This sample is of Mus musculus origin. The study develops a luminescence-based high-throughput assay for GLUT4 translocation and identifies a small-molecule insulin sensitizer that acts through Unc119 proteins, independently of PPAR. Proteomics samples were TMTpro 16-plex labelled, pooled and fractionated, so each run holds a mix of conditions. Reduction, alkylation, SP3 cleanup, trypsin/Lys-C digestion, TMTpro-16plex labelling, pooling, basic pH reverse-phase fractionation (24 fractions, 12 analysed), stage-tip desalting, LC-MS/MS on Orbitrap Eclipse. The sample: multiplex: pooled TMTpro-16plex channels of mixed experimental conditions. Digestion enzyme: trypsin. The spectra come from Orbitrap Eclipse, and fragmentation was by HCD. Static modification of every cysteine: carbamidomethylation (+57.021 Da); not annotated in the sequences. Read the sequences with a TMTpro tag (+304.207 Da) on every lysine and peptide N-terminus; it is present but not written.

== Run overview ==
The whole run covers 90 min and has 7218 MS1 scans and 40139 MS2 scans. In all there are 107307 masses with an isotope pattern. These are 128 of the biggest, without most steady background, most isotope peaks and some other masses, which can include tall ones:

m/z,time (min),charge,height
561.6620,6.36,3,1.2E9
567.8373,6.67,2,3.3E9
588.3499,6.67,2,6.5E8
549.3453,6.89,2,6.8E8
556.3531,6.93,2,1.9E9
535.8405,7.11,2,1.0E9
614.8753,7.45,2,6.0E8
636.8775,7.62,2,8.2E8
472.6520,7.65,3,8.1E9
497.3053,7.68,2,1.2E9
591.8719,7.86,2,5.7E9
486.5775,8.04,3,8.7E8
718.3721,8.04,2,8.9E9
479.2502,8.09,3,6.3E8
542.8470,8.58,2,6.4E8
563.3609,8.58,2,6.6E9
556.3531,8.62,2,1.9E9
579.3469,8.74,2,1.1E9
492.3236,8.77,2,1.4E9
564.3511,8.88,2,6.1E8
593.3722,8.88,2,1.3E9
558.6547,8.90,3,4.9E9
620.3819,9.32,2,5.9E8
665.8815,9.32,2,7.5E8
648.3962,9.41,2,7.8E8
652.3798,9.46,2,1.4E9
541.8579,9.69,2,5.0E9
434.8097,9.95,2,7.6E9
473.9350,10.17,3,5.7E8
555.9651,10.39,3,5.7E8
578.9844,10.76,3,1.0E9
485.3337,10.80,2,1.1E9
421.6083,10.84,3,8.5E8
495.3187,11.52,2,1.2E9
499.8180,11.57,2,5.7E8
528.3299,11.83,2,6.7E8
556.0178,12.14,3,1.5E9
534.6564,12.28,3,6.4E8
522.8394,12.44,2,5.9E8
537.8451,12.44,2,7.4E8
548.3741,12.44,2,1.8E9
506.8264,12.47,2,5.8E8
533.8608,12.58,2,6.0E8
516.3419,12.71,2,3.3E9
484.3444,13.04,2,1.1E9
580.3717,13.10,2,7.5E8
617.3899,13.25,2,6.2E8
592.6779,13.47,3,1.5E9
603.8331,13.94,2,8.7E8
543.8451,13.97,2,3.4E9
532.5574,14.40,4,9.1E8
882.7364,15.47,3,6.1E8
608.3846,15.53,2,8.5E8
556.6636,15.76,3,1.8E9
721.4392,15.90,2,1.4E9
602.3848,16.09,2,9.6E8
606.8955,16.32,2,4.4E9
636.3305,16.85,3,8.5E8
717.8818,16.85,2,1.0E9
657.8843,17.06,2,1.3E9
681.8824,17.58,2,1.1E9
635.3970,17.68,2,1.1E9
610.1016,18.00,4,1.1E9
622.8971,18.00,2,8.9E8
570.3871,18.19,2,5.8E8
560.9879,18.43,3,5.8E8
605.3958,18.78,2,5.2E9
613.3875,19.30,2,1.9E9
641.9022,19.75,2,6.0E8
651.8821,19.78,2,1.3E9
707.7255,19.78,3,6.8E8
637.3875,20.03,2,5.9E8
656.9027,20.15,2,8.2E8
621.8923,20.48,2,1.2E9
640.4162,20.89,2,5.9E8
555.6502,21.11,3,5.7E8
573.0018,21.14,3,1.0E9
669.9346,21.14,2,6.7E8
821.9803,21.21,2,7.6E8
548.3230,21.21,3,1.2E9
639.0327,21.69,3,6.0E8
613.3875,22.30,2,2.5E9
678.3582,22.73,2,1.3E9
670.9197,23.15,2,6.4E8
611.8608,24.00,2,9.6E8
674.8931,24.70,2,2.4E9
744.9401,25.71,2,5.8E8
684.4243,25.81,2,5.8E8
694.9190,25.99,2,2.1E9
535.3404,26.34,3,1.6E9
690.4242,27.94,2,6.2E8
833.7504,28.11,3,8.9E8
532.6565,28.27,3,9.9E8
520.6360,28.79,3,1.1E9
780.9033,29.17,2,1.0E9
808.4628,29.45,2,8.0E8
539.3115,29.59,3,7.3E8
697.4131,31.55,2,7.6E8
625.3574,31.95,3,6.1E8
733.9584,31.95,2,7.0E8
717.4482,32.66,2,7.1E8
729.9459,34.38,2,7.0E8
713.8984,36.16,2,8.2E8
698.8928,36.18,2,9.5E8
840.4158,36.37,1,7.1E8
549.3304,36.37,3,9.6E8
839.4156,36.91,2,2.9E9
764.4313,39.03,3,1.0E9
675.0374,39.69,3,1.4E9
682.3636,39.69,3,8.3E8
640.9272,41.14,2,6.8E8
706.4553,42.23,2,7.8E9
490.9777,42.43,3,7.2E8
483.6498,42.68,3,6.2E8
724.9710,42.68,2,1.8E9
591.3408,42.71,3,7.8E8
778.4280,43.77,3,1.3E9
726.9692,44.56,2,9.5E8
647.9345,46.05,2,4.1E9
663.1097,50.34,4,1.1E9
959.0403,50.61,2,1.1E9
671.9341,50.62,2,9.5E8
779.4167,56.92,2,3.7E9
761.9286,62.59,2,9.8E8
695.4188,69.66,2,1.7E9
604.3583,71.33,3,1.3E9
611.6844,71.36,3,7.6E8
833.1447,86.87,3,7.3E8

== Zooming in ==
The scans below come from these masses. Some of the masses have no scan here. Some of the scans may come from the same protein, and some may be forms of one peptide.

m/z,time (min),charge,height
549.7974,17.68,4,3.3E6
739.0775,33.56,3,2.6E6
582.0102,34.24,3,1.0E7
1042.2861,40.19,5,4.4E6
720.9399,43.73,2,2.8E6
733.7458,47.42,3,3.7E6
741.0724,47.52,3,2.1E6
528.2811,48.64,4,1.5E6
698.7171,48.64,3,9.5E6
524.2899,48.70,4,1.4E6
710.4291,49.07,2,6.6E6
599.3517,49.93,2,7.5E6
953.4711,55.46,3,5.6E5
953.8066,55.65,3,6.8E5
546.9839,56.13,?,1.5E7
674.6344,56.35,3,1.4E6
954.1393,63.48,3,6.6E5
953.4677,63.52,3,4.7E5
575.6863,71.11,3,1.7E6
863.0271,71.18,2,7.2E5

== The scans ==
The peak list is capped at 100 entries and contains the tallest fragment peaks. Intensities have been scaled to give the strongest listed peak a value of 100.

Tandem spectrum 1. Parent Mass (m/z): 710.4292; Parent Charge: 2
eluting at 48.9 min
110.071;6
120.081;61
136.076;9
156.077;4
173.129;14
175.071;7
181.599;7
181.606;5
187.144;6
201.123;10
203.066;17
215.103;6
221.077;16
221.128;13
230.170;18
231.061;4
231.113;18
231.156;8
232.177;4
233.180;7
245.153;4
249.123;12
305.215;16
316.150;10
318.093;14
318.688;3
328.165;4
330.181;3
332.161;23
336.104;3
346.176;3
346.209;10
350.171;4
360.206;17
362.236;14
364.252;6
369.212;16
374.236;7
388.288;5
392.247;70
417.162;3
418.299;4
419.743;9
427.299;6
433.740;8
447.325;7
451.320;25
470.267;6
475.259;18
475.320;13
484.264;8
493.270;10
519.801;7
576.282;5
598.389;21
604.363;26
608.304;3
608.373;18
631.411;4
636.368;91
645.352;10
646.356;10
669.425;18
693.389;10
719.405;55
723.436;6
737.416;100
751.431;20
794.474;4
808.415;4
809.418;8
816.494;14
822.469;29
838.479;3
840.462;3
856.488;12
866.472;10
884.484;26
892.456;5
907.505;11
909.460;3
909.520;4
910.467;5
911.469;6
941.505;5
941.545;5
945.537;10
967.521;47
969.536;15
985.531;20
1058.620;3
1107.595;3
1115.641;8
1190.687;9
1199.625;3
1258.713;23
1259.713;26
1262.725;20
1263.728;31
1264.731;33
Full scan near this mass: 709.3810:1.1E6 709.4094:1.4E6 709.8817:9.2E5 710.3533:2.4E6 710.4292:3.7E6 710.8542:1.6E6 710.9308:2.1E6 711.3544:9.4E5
Putative peptide: GIEFAFK
P(correct): 99%
Source protein: Cohesin subunit SA-2 (Stag2, O35638) (or a close relative)
Fragment matches:
  120.081 Imm-F
  305.215 tag ion
  362.236 b1
  447.325 a2
  451.320 y1
  475.320 b2
  598.389 y2
  604.363 b3
  669.425 y3
  723.436 a4
  751.431 b4
  794.474 a5
  816.494 y4
  822.469 b5
  941.545 a6
  945.537 y5
  969.536 b6
  1058.620 y6

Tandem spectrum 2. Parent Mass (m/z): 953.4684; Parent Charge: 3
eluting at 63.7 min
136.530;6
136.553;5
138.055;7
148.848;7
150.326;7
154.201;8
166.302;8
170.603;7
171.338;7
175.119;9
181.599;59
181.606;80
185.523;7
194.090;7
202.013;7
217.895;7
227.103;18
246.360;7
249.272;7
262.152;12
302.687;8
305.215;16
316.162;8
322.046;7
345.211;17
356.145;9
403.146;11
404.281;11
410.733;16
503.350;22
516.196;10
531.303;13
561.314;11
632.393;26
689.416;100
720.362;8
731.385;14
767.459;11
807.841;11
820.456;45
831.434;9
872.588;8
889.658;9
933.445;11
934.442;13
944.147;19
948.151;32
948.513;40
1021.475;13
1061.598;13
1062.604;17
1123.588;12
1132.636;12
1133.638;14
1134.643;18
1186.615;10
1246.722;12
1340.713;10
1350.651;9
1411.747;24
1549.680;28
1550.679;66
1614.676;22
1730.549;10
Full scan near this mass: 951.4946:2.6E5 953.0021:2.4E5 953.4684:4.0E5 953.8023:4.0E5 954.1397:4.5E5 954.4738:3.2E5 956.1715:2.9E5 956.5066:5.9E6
Putative peptide: VVEGMQLALPEESSSSDSM(ox)WLSR
P(correct): 99%
Source protein: Cohesin subunit SA-2 (Stag2, O35638)
Fragment matches:
  175.119 y1
  262.152 y2
  305.215 tag ion
  356.145 int(PEE)
  404.281 b1
  503.350 b2
  561.314 y4
  632.393 b3
  689.416 b4
  731.385 y6-CH4SO
  820.456 b5
  933.445 y8-CH4SO
  934.442 y8-CH4SO iso1
  948.513 b6
  1061.598 b7
  1062.604 b7 iso1
  1132.636 b8
  1133.638 b8 iso1
  1134.643 b8 iso2
  1549.680 y14-CH4SO

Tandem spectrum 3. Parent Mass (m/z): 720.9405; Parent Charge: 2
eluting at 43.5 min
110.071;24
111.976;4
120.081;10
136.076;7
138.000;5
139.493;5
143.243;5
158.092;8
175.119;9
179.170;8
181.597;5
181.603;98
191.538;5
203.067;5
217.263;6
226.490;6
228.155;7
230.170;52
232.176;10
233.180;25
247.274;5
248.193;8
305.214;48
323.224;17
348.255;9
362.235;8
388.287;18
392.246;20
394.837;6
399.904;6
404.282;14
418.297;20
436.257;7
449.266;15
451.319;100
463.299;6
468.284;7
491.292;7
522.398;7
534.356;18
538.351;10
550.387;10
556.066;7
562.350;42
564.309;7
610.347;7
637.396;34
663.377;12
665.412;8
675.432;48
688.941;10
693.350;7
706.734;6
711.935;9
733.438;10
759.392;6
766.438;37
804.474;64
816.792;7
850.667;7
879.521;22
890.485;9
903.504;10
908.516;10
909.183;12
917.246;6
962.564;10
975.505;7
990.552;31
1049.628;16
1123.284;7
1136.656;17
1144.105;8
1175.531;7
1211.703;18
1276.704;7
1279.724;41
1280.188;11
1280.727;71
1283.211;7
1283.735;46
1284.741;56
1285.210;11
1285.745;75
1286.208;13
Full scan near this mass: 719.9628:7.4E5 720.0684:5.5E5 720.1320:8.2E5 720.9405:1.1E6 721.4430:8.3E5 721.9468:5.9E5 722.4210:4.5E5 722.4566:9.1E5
Putative peptide: SGLLEWK
P(correct): 99%
Source protein: Heterogeneous nuclear ribonucleoprotein L-like (Hnrnpll, Q921F4)
Fragment matches:
  305.214 tag ion
  392.246 b1
  449.266 b2
  451.319 y1
  534.356 a3
  562.350 b3
  637.396 y2
  675.432 b4
  711.935 precursor-H2O++
  766.438 y3
  804.474 b5
  879.521 y4
  962.564 a6
  990.552 b6
  1049.628 y6

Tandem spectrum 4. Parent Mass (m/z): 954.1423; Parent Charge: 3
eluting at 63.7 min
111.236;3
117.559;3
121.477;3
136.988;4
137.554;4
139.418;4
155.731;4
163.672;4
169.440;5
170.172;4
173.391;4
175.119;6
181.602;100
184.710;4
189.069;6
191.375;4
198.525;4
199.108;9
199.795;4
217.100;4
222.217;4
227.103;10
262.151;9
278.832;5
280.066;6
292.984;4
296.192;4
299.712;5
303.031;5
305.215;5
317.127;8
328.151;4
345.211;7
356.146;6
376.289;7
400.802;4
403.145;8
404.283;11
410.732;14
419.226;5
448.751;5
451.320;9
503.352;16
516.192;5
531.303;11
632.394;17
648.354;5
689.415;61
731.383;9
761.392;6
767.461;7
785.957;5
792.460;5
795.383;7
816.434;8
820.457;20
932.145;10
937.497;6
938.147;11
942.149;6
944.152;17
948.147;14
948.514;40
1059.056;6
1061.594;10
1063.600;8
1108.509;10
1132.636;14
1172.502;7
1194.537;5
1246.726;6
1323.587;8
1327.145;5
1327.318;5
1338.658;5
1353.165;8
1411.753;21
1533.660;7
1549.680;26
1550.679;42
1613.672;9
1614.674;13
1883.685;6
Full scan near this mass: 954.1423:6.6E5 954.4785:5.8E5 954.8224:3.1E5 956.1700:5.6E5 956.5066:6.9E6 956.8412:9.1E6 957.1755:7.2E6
Putative peptide: VVEGMQLALPEESSSSDSM(ox)WLSR at M+2
P(correct): 90%
Source protein: Cohesin subunit SA-2 (Stag2, O35638)
Fragment matches:
  175.119 y1
  262.151 y2
  305.215 tag ion
  317.127 int(GMQ)
  356.146 int(PEE)
  376.289 a1
  404.283 b1
  503.352 b2
  632.394 b3
  689.415 b4
  731.383 y6-CH4SO
  792.460 a5
  795.383 y6
  820.457 b5
  948.514 b6
  1061.594 b7
  1132.636 b8
  1194.537 y11-CH4SO
  1323.587 y12-CH4SO
  1549.680 y14-CH4SO
  1550.679 y14-CH4SO iso1
  1613.672 y14
  1614.674 y14 iso1

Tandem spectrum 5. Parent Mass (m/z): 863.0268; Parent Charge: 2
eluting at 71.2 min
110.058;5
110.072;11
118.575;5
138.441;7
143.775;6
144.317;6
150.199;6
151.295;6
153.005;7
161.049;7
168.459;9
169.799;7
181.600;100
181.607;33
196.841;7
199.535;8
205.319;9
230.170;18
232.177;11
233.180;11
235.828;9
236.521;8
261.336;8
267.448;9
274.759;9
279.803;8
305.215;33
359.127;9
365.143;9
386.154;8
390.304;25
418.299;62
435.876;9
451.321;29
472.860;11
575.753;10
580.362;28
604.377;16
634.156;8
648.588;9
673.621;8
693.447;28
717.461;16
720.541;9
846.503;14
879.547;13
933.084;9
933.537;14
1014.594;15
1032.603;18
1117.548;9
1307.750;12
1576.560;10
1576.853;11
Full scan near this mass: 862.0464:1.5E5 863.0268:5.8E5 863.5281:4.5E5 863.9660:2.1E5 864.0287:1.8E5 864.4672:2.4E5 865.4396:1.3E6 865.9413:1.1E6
Putative peptide: IWIESVIEK
P(correct): 99%
Source protein: AP-1 complex subunit mu-1 (Ap1m1, P35585) (or a close relative)
Fragment matches:
  305.215 tag ion
  390.304 a1
  418.299 b1
  451.321 y1
  580.362 y2
  604.377 b2
  693.447 y3
  717.461 b3
  846.503 b4
  879.547 y5
  933.537 b5
  1014.594 b6-H2O
  1032.603 b6
  1307.750 y8

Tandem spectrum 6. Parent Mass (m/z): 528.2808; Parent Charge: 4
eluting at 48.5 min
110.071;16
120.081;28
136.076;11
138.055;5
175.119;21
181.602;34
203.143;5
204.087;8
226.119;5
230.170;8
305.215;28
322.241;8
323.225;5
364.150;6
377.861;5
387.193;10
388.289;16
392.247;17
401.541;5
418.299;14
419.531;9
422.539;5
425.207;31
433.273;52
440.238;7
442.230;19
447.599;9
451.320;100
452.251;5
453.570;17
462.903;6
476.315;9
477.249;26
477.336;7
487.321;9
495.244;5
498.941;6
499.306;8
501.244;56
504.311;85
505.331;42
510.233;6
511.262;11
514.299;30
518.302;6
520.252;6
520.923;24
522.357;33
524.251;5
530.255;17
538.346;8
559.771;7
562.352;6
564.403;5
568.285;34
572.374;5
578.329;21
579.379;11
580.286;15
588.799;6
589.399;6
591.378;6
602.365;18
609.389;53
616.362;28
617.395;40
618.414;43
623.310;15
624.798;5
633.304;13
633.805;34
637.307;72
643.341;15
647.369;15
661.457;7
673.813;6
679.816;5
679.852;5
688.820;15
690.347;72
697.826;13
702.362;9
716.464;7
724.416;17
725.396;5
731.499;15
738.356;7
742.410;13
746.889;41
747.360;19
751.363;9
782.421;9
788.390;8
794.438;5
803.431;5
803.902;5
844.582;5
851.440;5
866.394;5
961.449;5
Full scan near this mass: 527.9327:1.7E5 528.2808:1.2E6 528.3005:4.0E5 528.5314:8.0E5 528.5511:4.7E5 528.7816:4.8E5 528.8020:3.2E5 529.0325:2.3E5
Putative peptide: QALVEFENIDSAK + a calcium ion in place of two protons (+37.947 Da) (site open)
P(correct): 90%
Source protein: Heterogeneous nuclear ribonucleoprotein L-like (Hnrnpll, Q921F4)
Fragment matches:
  120.081 Imm-F
  305.215 tag ion
  433.273 b1
  451.320 y1
  476.315 a2
  504.311 b2
  505.331 y2-NH3
  522.357 y2
  559.771 y7++
  589.399 a3
  591.378 y3-H2O
  609.389 y3
  617.395 b3
  633.304 y8++
  688.820 y9-H2O++
  697.826 y9++
  716.464 b4
  724.416 y4
  738.356 y10-H2O++
  747.360 y10++
  803.902 y11++

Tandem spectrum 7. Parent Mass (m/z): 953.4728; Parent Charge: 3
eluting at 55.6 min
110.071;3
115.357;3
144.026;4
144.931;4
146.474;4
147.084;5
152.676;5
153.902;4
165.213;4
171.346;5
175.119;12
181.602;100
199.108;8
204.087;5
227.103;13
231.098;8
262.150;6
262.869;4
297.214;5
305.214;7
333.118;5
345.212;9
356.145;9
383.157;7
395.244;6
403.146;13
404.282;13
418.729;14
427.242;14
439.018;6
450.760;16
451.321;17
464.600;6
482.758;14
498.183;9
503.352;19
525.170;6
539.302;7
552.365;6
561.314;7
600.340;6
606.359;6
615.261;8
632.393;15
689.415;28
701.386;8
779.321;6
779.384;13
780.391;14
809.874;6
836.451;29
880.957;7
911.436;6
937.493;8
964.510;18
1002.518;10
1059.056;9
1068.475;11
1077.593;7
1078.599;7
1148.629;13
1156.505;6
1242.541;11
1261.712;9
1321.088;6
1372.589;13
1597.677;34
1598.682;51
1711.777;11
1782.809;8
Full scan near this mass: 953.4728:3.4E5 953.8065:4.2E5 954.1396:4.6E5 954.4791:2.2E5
The same precursor as scan 2, but 8 min earlier. A modification may sit on another residue here, which would move the fragments between the two sites. The peaks in common include that scan's b1, b2, b3, b4, y1, y2 and y4.
Putative peptide: VVEGM(ox)QLALPEESSSSDSMWLSR
P(correct): 99%
Source protein: Cohesin subunit SA-2 (Stag2, O35638)
Fragment matches:
  175.119 y1
  262.150 y2
  305.214 tag ion
  356.145 int(PEE)
  404.282 b1
  503.352 b2
  561.314 y4
  632.393 b3
  689.415 b4
  779.384 y6
  836.451 b5
  964.510 b6
  1068.475 y9
  1077.593 b7
  1078.599 b7 iso1
  1148.629 b8
  1242.541 y11
  1261.712 b9
  1597.677 y14
  1598.682 y14 iso1

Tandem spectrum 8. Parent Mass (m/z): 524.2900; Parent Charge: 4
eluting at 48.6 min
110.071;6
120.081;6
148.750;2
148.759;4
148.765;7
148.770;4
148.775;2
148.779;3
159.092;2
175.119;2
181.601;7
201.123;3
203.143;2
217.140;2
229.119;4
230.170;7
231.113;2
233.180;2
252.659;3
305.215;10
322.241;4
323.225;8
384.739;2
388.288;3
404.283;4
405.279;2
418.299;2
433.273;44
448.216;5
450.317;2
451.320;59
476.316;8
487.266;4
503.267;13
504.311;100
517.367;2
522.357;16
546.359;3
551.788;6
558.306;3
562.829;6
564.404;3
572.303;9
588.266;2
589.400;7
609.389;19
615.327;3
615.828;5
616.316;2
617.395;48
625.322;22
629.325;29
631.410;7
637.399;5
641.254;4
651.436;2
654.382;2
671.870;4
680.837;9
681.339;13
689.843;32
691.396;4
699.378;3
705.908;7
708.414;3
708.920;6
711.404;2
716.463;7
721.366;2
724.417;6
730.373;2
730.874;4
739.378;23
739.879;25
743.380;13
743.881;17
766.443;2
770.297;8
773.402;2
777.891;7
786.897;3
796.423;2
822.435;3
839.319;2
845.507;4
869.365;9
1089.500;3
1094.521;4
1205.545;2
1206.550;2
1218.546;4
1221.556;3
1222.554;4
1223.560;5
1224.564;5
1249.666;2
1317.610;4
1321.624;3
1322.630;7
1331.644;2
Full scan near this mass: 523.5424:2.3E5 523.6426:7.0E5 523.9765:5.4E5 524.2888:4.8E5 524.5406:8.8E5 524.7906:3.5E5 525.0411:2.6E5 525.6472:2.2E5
Compared with scan 6, the neutral mass is about 15.96 Da lighter. Shared peaks include that scan's b1, b2, b3, b4, y1, y2, y3 and y4. Moved by the same mass, divided by the ion's charge: that scan's y7++ to 551.788, y8++ to 625.322, y9++ to 689.843, y10++ to 739.378.
Putative peptide: QALVEFENIDSAK with a sodium ion in place of a proton (+21.982 Da); the site is not settled
P(correct): 90%
Source protein: Heterogeneous nuclear ribonucleoprotein L-like (Hnrnpll, Q921F4)
Fragment matches:
  120.081 Imm-F
  201.123 int(VE-CO)
  229.119 int(VE)
  305.215 tag ion
  405.279 a1
  433.273 b1
  451.320 y1
  476.316 a2
  504.311 b2
  522.357 y2
  551.788 y7++
  589.400 a3
  609.389 y3
  616.316 y8-H2O++
  617.395 b3
  625.322 y8++
  680.837 y9-H2O++
  681.339 y9-H2O++ iso1
  689.843 y9++
  716.463 b4
  724.417 y4
  730.373 y10-H2O++
  730.874 y10-H2O++ iso1
  739.378 y10++
  739.879 y10++ iso1
  822.435 y12-H2O++
  845.507 b5

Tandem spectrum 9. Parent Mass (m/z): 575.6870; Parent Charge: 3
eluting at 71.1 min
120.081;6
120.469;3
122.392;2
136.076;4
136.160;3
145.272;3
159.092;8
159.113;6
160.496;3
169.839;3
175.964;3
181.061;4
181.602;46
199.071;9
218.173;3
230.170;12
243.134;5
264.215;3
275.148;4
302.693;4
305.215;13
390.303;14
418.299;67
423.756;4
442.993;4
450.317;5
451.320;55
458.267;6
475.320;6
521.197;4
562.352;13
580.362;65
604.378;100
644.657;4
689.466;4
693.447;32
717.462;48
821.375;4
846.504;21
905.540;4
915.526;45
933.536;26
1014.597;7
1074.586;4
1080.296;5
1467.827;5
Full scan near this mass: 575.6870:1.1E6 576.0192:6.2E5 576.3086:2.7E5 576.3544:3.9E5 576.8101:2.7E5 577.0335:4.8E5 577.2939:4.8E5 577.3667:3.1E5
Same neutral mass as scan 5, at another charge and at about the same time. Recurring here: scan 5's b1, b2, b3, b4, b5, y1, y2 and y3.
Putative peptide: IWIESVIEK
P(correct): 99%
Source protein: AP-1 complex subunit mu-1 (Ap1m1, P35585) (or a close relative)
Fragment matches:
  159.092 Imm-W
  243.134 int(IE)
  305.215 tag ion
  390.303 a1
  418.299 b1
  451.320 y1
  562.352 y2-H2O
  580.362 y2
  604.378 b2
  689.466 a3
  693.447 y3
  717.462 b3
  846.504 b4
  905.540 a5
  915.526 b5-H2O
  933.536 b5
  1014.597 b6-H2O

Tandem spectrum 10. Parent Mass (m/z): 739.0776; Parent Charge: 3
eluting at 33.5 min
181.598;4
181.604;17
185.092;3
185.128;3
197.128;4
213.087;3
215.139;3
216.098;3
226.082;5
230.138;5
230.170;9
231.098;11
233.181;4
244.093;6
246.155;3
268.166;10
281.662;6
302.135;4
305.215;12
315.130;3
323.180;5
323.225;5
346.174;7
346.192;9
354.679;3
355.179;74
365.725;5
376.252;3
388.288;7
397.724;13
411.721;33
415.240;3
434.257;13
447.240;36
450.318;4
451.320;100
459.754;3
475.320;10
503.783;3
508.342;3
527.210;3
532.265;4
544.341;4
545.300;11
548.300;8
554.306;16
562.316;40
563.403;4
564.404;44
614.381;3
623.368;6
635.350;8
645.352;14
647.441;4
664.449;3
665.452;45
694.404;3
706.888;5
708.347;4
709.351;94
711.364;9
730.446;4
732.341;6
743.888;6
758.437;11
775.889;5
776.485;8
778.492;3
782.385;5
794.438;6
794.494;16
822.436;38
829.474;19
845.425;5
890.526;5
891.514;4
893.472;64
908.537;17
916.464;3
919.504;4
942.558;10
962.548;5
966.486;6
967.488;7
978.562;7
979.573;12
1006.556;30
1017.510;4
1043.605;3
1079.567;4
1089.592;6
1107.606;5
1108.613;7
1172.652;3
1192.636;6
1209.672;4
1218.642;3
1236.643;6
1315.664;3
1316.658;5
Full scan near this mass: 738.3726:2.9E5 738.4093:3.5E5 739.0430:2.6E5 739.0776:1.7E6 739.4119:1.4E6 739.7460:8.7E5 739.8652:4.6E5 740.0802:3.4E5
Putative peptide: EQM(ox)IALTEANETLK
P(correct): 99%
Source protein: Golgin subfamily A member 3 (Golga3, P55937)
Fragment matches:
  185.128 int(IA)
  197.128 int(LT-H2O)
  213.087 int(TE-H2O)
  215.139 int(LT)
  216.098 int(NE-CO)
  226.082 int(NE-H2O)
  231.098 int(TE)
  244.093 int(NE)
  302.135 int(TEA)
  305.215 tag ion
  315.130 int(EAN)
  434.257 b1
  451.320 y1
  562.316 b2
  564.404 y2
  645.352 b3-CH4SO
  647.441 y3-H2O
  665.452 y3
  709.351 b3
  758.437 b4-CH4SO
  776.485 y4-H2O
  794.438 a4
  794.494 y4
  822.436 b4
  829.474 b5-CH4SO
  890.526 y5-H2O
  891.514 y5-NH3
  893.472 b5
  908.537 y5
  942.558 b6-CH4SO
  962.548 y6-NH3
  978.562 a6
  979.573 y6
  1006.556 b6
  1043.605 b7-CH4SO
  1089.592 b7-H2O
  1107.606 b7
  1108.613 y7
  1172.652 b8-CH4SO
  1192.636 y8-NH3
  1209.672 y8
  1218.642 b8-H2O
  1236.643 b8

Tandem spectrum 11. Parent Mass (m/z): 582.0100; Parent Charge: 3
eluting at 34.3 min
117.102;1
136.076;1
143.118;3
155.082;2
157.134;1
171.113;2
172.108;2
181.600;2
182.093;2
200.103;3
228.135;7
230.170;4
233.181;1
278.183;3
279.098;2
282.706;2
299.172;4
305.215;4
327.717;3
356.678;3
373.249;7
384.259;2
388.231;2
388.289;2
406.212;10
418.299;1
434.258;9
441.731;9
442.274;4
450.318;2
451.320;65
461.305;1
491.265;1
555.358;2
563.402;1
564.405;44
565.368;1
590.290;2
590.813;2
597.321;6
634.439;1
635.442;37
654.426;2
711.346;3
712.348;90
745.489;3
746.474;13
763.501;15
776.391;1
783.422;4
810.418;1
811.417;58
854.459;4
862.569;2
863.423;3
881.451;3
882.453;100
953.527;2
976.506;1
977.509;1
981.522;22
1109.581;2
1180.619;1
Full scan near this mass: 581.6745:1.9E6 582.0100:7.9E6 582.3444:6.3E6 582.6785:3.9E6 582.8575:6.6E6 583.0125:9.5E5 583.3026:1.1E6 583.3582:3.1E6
Putative peptide: EYDVAVQAIK
P(correct): 99%
Source protein: Cohesin subunit SA-2 (Stag2, O35638)
Fragment matches:
  136.076 Imm-Y
  143.118 int(VA-CO)
  171.113 int(VA)
  172.108 int(QA-CO)
  200.103 int(QA)
  228.135 int(VQ)
  279.098 int(YD)
  282.706 y2++
  299.172 int(AVQ)
  305.215 tag ion
  434.258 b1
  451.320 y1
  564.405 y2
  597.321 b2
  635.442 y3
  712.348 b3
  745.489 y4-H2O
  746.474 y4-NH3
  763.501 y4
  783.422 a4
  811.417 b4
  854.459 a5
  862.569 y5
  882.453 b5
  953.527 a6
  981.522 b6
  1109.581 b7
  1180.619 b8

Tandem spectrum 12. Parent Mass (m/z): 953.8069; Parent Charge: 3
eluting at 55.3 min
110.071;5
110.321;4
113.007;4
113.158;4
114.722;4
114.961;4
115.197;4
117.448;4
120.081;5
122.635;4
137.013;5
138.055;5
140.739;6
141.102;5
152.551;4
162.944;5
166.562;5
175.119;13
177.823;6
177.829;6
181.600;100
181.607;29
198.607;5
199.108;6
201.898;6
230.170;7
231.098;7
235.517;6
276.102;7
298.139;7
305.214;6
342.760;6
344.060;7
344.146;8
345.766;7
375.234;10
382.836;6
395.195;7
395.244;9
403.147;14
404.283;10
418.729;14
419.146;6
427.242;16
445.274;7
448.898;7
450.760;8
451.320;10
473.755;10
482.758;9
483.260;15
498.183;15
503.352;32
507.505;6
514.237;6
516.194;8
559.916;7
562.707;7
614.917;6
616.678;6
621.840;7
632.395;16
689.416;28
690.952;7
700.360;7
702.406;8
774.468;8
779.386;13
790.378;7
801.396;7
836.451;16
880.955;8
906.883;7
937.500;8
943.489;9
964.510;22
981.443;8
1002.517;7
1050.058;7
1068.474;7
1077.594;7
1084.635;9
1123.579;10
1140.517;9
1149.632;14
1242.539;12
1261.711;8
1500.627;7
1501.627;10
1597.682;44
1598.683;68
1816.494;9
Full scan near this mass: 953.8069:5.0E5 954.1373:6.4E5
Putative peptide: VVEGM(ox)QLALPEESSSSDSMWLSR at M+1
P(correct): 99%
Source protein: Cohesin subunit SA-2 (Stag2, O35638)
Fragment matches:
  175.119 y1
  305.214 tag ion
  375.234 y3
  404.283 b1
  503.352 b2
  632.395 b3
  689.416 b4
  779.386 y6
  836.451 b5
  964.510 b6
  981.443 y8
  1068.474 y9
  1077.594 b7
  1084.635 b8-CH4SO
  1242.539 y11
  1261.711 b9
  1500.627 y13
  1501.627 y13 iso1
  1597.682 y14
  1598.683 y14 iso1

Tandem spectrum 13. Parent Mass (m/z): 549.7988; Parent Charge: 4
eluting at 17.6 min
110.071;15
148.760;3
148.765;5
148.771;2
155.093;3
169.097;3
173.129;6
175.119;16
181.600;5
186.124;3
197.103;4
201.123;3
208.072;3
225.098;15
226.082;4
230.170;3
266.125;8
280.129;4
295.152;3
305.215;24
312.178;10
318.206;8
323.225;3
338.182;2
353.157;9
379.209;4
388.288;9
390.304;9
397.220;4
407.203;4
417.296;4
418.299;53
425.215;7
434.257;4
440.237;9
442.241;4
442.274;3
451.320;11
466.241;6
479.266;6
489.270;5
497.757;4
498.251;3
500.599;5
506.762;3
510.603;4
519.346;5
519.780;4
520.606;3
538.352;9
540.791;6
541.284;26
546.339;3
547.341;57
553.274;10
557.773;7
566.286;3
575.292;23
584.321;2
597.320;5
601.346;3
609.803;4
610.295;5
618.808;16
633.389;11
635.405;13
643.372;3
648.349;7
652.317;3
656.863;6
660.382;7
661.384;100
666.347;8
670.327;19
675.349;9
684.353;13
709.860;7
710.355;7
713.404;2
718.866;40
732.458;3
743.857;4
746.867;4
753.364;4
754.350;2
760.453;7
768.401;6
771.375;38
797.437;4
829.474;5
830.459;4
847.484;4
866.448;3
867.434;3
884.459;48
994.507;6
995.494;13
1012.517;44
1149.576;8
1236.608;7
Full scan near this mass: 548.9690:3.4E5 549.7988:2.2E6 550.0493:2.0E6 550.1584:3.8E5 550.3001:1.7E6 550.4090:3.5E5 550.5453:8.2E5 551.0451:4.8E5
Putative peptide: LENVSLSHQLTETQHR
P(correct): 99%
Source protein: Golgin subfamily A member 3 (Golga3, P55937)
Fragment matches:
  110.071 Imm-H
  173.129 int(SL-CO)
  175.119 y1
  197.103 int(SH-CO)
  201.123 int(SL)
  225.098 int(SH)
  266.125 int(HQ)
  295.152 y2-NH3
  305.215 tag ion
  312.178 y2
  338.182 int(LSH)
  353.157 int(SHQ)
  379.209 int(HQL)
  390.304 a1
  418.299 b1
  425.215 int(SLSH)
  440.237 y3
  466.241 int(LSHQ)
  497.757 y8-H2O++
  498.251 y8-NH3++
  506.762 y8++
  519.346 a2
  541.284 y4
  547.341 b2
  566.286 y9-H2O++
  575.292 y9++
  584.321 b8-NH3++
  609.803 y10-H2O++
  610.295 y10-NH3++
  618.808 y10++
  633.389 a3
  643.372 b3-H2O
  648.349 b9-NH3++
  652.317 y5-H2O
  656.863 b9++
  661.384 b3
  666.347 y11-H2O++
  670.327 y5
  675.349 y11++
  709.860 y12-H2O++
  710.355 y12-NH3++
  713.404 b10++
  718.866 y12++
  732.458 a4
  753.364 y6-H2O
  754.350 y6-NH3
  760.453 b4
  768.401 y13++
  771.375 y6
  829.474 b5-H2O
  830.459 b5-NH3
  847.484 b5
  866.448 y7-H2O
  867.434 y7-NH3
  884.459 y7
  994.507 y8-H2O
  995.494 y8-NH3
  1012.517 y8
  1149.576 y9
  1236.608 y10

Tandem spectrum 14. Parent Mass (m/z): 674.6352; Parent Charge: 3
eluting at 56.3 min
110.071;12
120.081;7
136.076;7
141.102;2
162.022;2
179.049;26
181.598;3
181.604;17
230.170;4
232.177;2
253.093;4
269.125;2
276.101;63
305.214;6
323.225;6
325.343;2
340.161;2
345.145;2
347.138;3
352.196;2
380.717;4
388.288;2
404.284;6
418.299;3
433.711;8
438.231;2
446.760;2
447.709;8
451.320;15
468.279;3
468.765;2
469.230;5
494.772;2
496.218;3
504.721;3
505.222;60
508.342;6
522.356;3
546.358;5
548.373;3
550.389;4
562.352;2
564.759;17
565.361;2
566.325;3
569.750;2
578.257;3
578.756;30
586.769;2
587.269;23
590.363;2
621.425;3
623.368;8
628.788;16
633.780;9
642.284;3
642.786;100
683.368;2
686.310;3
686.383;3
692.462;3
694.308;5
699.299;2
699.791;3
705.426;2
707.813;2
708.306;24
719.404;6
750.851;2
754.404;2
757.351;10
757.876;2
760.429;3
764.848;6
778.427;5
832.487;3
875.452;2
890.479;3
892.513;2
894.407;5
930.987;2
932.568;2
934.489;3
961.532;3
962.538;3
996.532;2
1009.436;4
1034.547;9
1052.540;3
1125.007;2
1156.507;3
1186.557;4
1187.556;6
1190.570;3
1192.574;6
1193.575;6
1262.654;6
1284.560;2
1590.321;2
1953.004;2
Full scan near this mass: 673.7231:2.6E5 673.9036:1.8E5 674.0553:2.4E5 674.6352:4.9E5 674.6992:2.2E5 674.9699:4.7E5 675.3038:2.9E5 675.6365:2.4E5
Putative peptide: YCEHDFQMLFAPC
P(correct): 99%
Source protein: LIM and senescent cell antigen-like-containing domain protein 1 (Lims1, Q99JW4) (or a close relative)
Fragment matches:
  110.071 Imm-H
  120.081 Imm-F
  136.076 Imm-Y
  179.049 y1
  253.093 int(HD)
  276.101 y2
  305.214 tag ion
  347.138 y3
  447.709 b4++
  468.279 b1
  496.218 b5-H2O++
  505.222 b5++
  569.750 b6-H2O++
  578.756 b6++
  633.780 b7-H2O++
  642.786 b7++
  699.299 b8-H2O++
  699.791 b8-NH3++
  708.306 b8++
  757.351 b3
  764.848 b9++
  894.407 b4
  1009.436 b5
  1156.507 b6
  1284.560 b7

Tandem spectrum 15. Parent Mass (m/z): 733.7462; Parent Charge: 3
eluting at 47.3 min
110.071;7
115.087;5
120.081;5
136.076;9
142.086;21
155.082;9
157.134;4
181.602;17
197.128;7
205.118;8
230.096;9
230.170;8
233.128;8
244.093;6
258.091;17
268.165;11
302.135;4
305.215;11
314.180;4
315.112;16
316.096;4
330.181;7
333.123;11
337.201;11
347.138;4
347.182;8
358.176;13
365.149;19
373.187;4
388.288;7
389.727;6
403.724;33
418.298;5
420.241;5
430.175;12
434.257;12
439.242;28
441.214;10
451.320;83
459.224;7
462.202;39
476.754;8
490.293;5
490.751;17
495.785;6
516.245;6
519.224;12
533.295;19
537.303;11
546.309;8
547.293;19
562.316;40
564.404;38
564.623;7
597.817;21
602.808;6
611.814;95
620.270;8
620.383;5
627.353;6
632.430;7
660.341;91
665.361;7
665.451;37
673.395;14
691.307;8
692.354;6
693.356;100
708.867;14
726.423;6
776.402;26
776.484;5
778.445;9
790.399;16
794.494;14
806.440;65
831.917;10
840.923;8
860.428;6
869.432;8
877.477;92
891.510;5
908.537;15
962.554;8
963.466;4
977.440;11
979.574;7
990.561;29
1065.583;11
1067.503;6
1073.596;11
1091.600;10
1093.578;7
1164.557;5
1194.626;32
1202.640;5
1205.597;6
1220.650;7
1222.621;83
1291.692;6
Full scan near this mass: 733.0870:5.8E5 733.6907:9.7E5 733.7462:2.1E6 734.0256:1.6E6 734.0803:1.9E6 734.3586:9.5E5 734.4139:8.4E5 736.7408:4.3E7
Against scan 10, the neutral mass is about 15.99 Da lighter. Recurring here: that scan's b1, b2, y1, y2, y3, y4, y5 and y6. Shifted by that mass: that scan's b3 to 693.356, b4 to 806.440, b5 to 877.477, b6 to 990.561, b7 to 1091.600.
Putative peptide: EQMIALTEANETLK
P(correct): 99%
Source protein: Golgin subfamily A member 3 (Golga3, P55937)
Fragment matches:
  302.135 int(TEA)
  305.215 tag ion
  434.257 b1
  451.320 y1
  490.293 y6++
  562.316 b2
  564.404 y2
  665.361 a3
  665.451 y3
  693.356 b3
  776.484 y4-H2O
  778.445 a4
  794.494 y4
  806.440 b4
  877.477 b5
  891.510 y5-NH3
  908.537 y5
  962.554 y6-NH3
  979.574 y6
  990.561 b6
  1073.596 b7-H2O
  1091.600 b7
  1202.640 b8-H2O
  1220.650 b8
  1291.692 b9

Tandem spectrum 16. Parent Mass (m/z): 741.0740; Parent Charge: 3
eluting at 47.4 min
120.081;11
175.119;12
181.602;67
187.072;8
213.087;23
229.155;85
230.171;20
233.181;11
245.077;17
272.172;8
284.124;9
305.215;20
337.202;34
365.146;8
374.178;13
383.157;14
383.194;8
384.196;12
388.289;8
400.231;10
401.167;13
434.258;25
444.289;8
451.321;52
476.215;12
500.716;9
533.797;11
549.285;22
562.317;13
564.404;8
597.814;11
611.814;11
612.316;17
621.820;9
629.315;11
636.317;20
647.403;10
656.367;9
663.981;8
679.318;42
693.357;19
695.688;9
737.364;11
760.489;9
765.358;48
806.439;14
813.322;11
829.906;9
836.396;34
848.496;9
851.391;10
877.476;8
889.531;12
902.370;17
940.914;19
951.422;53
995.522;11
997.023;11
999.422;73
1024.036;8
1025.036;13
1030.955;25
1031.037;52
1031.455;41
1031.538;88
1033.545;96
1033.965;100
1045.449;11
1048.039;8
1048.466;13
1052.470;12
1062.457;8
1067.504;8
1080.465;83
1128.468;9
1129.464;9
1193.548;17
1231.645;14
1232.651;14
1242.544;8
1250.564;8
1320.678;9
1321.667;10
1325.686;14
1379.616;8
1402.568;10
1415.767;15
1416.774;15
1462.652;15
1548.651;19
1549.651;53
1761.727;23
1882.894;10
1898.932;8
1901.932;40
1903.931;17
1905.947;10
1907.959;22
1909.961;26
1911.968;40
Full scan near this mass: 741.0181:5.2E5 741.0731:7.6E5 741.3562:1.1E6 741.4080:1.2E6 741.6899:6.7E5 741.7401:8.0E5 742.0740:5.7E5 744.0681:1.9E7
Putative peptide: EQMIALTEANETLK with a sodium ion in place of a proton (+21.982 Da); the site is not settled
P(correct): 40%
Source protein: Golgin subfamily A member 3 (Golga3, P55937), if the peptide is right
Fragment matches:
  305.215 tag ion
  434.258 b1
  451.321 y1
  562.317 b2
  564.404 y2
  693.357 b3
  806.439 b4
  877.476 b5
  1231.645 y8
  1232.651 y8 iso1
  1415.767 y10
  1416.774 y10 iso1

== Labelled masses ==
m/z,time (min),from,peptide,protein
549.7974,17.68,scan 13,LENVSLSHQLTETQHR,Golga3
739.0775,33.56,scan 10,EQM(ox)IALTEANETLK,Golga3
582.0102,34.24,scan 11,EYDVAVQAIK,Stag2
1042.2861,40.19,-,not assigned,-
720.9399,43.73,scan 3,SGLLEWK,Hnrnpll
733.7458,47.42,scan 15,EQMIALTEANETLK,Golga3
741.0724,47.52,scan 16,EQMIALTEANETLK with a sodium ion in place of a proton (+21.982 Da); the site is not settled (only a guess),"Golga3, if the peptide is right"
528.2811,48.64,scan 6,QALVEFENIDSAK with a calcium ion in place of two protons (+37.947 Da); the site is not settled,Hnrnpll
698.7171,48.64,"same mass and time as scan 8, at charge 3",QALVEFENIDSAK with a sodium ion in place of a proton (+21.982 Da) (unlocalised),Hnrnpll
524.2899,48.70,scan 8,QALVEFENIDSAK with a sodium ion in place of a proton (+21.982 Da) (unlocalised),Hnrnpll
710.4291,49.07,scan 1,GIEFAFK,Stag2 (or a close relative)
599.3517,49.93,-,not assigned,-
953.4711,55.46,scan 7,VVEGM(ox)QLALPEESSSSDSMWLSR,Stag2
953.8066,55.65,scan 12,VVEGM(ox)QLALPEESSSSDSMWLSR at M+1,Stag2
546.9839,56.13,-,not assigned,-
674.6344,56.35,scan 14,YCEHDFQMLFAPC,Lims1 (or a close relative)
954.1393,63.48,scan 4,VVEGMQLALPEESSSSDSM(ox)WLSR at M+2,Stag2
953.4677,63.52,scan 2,VVEGMQLALPEESSSSDSM(ox)WLSR,Stag2
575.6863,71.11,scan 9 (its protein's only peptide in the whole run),IWIESVIEK,Ap1m1 (or a close relative) (rests on one peptide)
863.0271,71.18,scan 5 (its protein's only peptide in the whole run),IWIESVIEK,Ap1m1 (or a close relative) (rests on one peptide)

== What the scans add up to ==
- Scans 1, 2, 4, 7, 11 and 12: 3 peptides of Cohesin subunit SA-2 (Stag2, O35638). These scans cover residues 383-392, 977-983 and 1084-1106 of its 1231 residues. 1 of the peptides could also come from a close relative.
- Scans 3, 6 and 8: 2 peptides of Heterogeneous nuclear ribonucleoprotein L-like (Hnrnpll, Q921F4). These scans cover residues 162-174 and 547-553 of its 591 residues.
- Scans 10, 13 and 15: 2 peptides of Golgin subfamily A member 3 (Golga3, P55937). These scans cover residues 611-626 and 940-953 of its 1487 residues. Scan 16 may belong here too.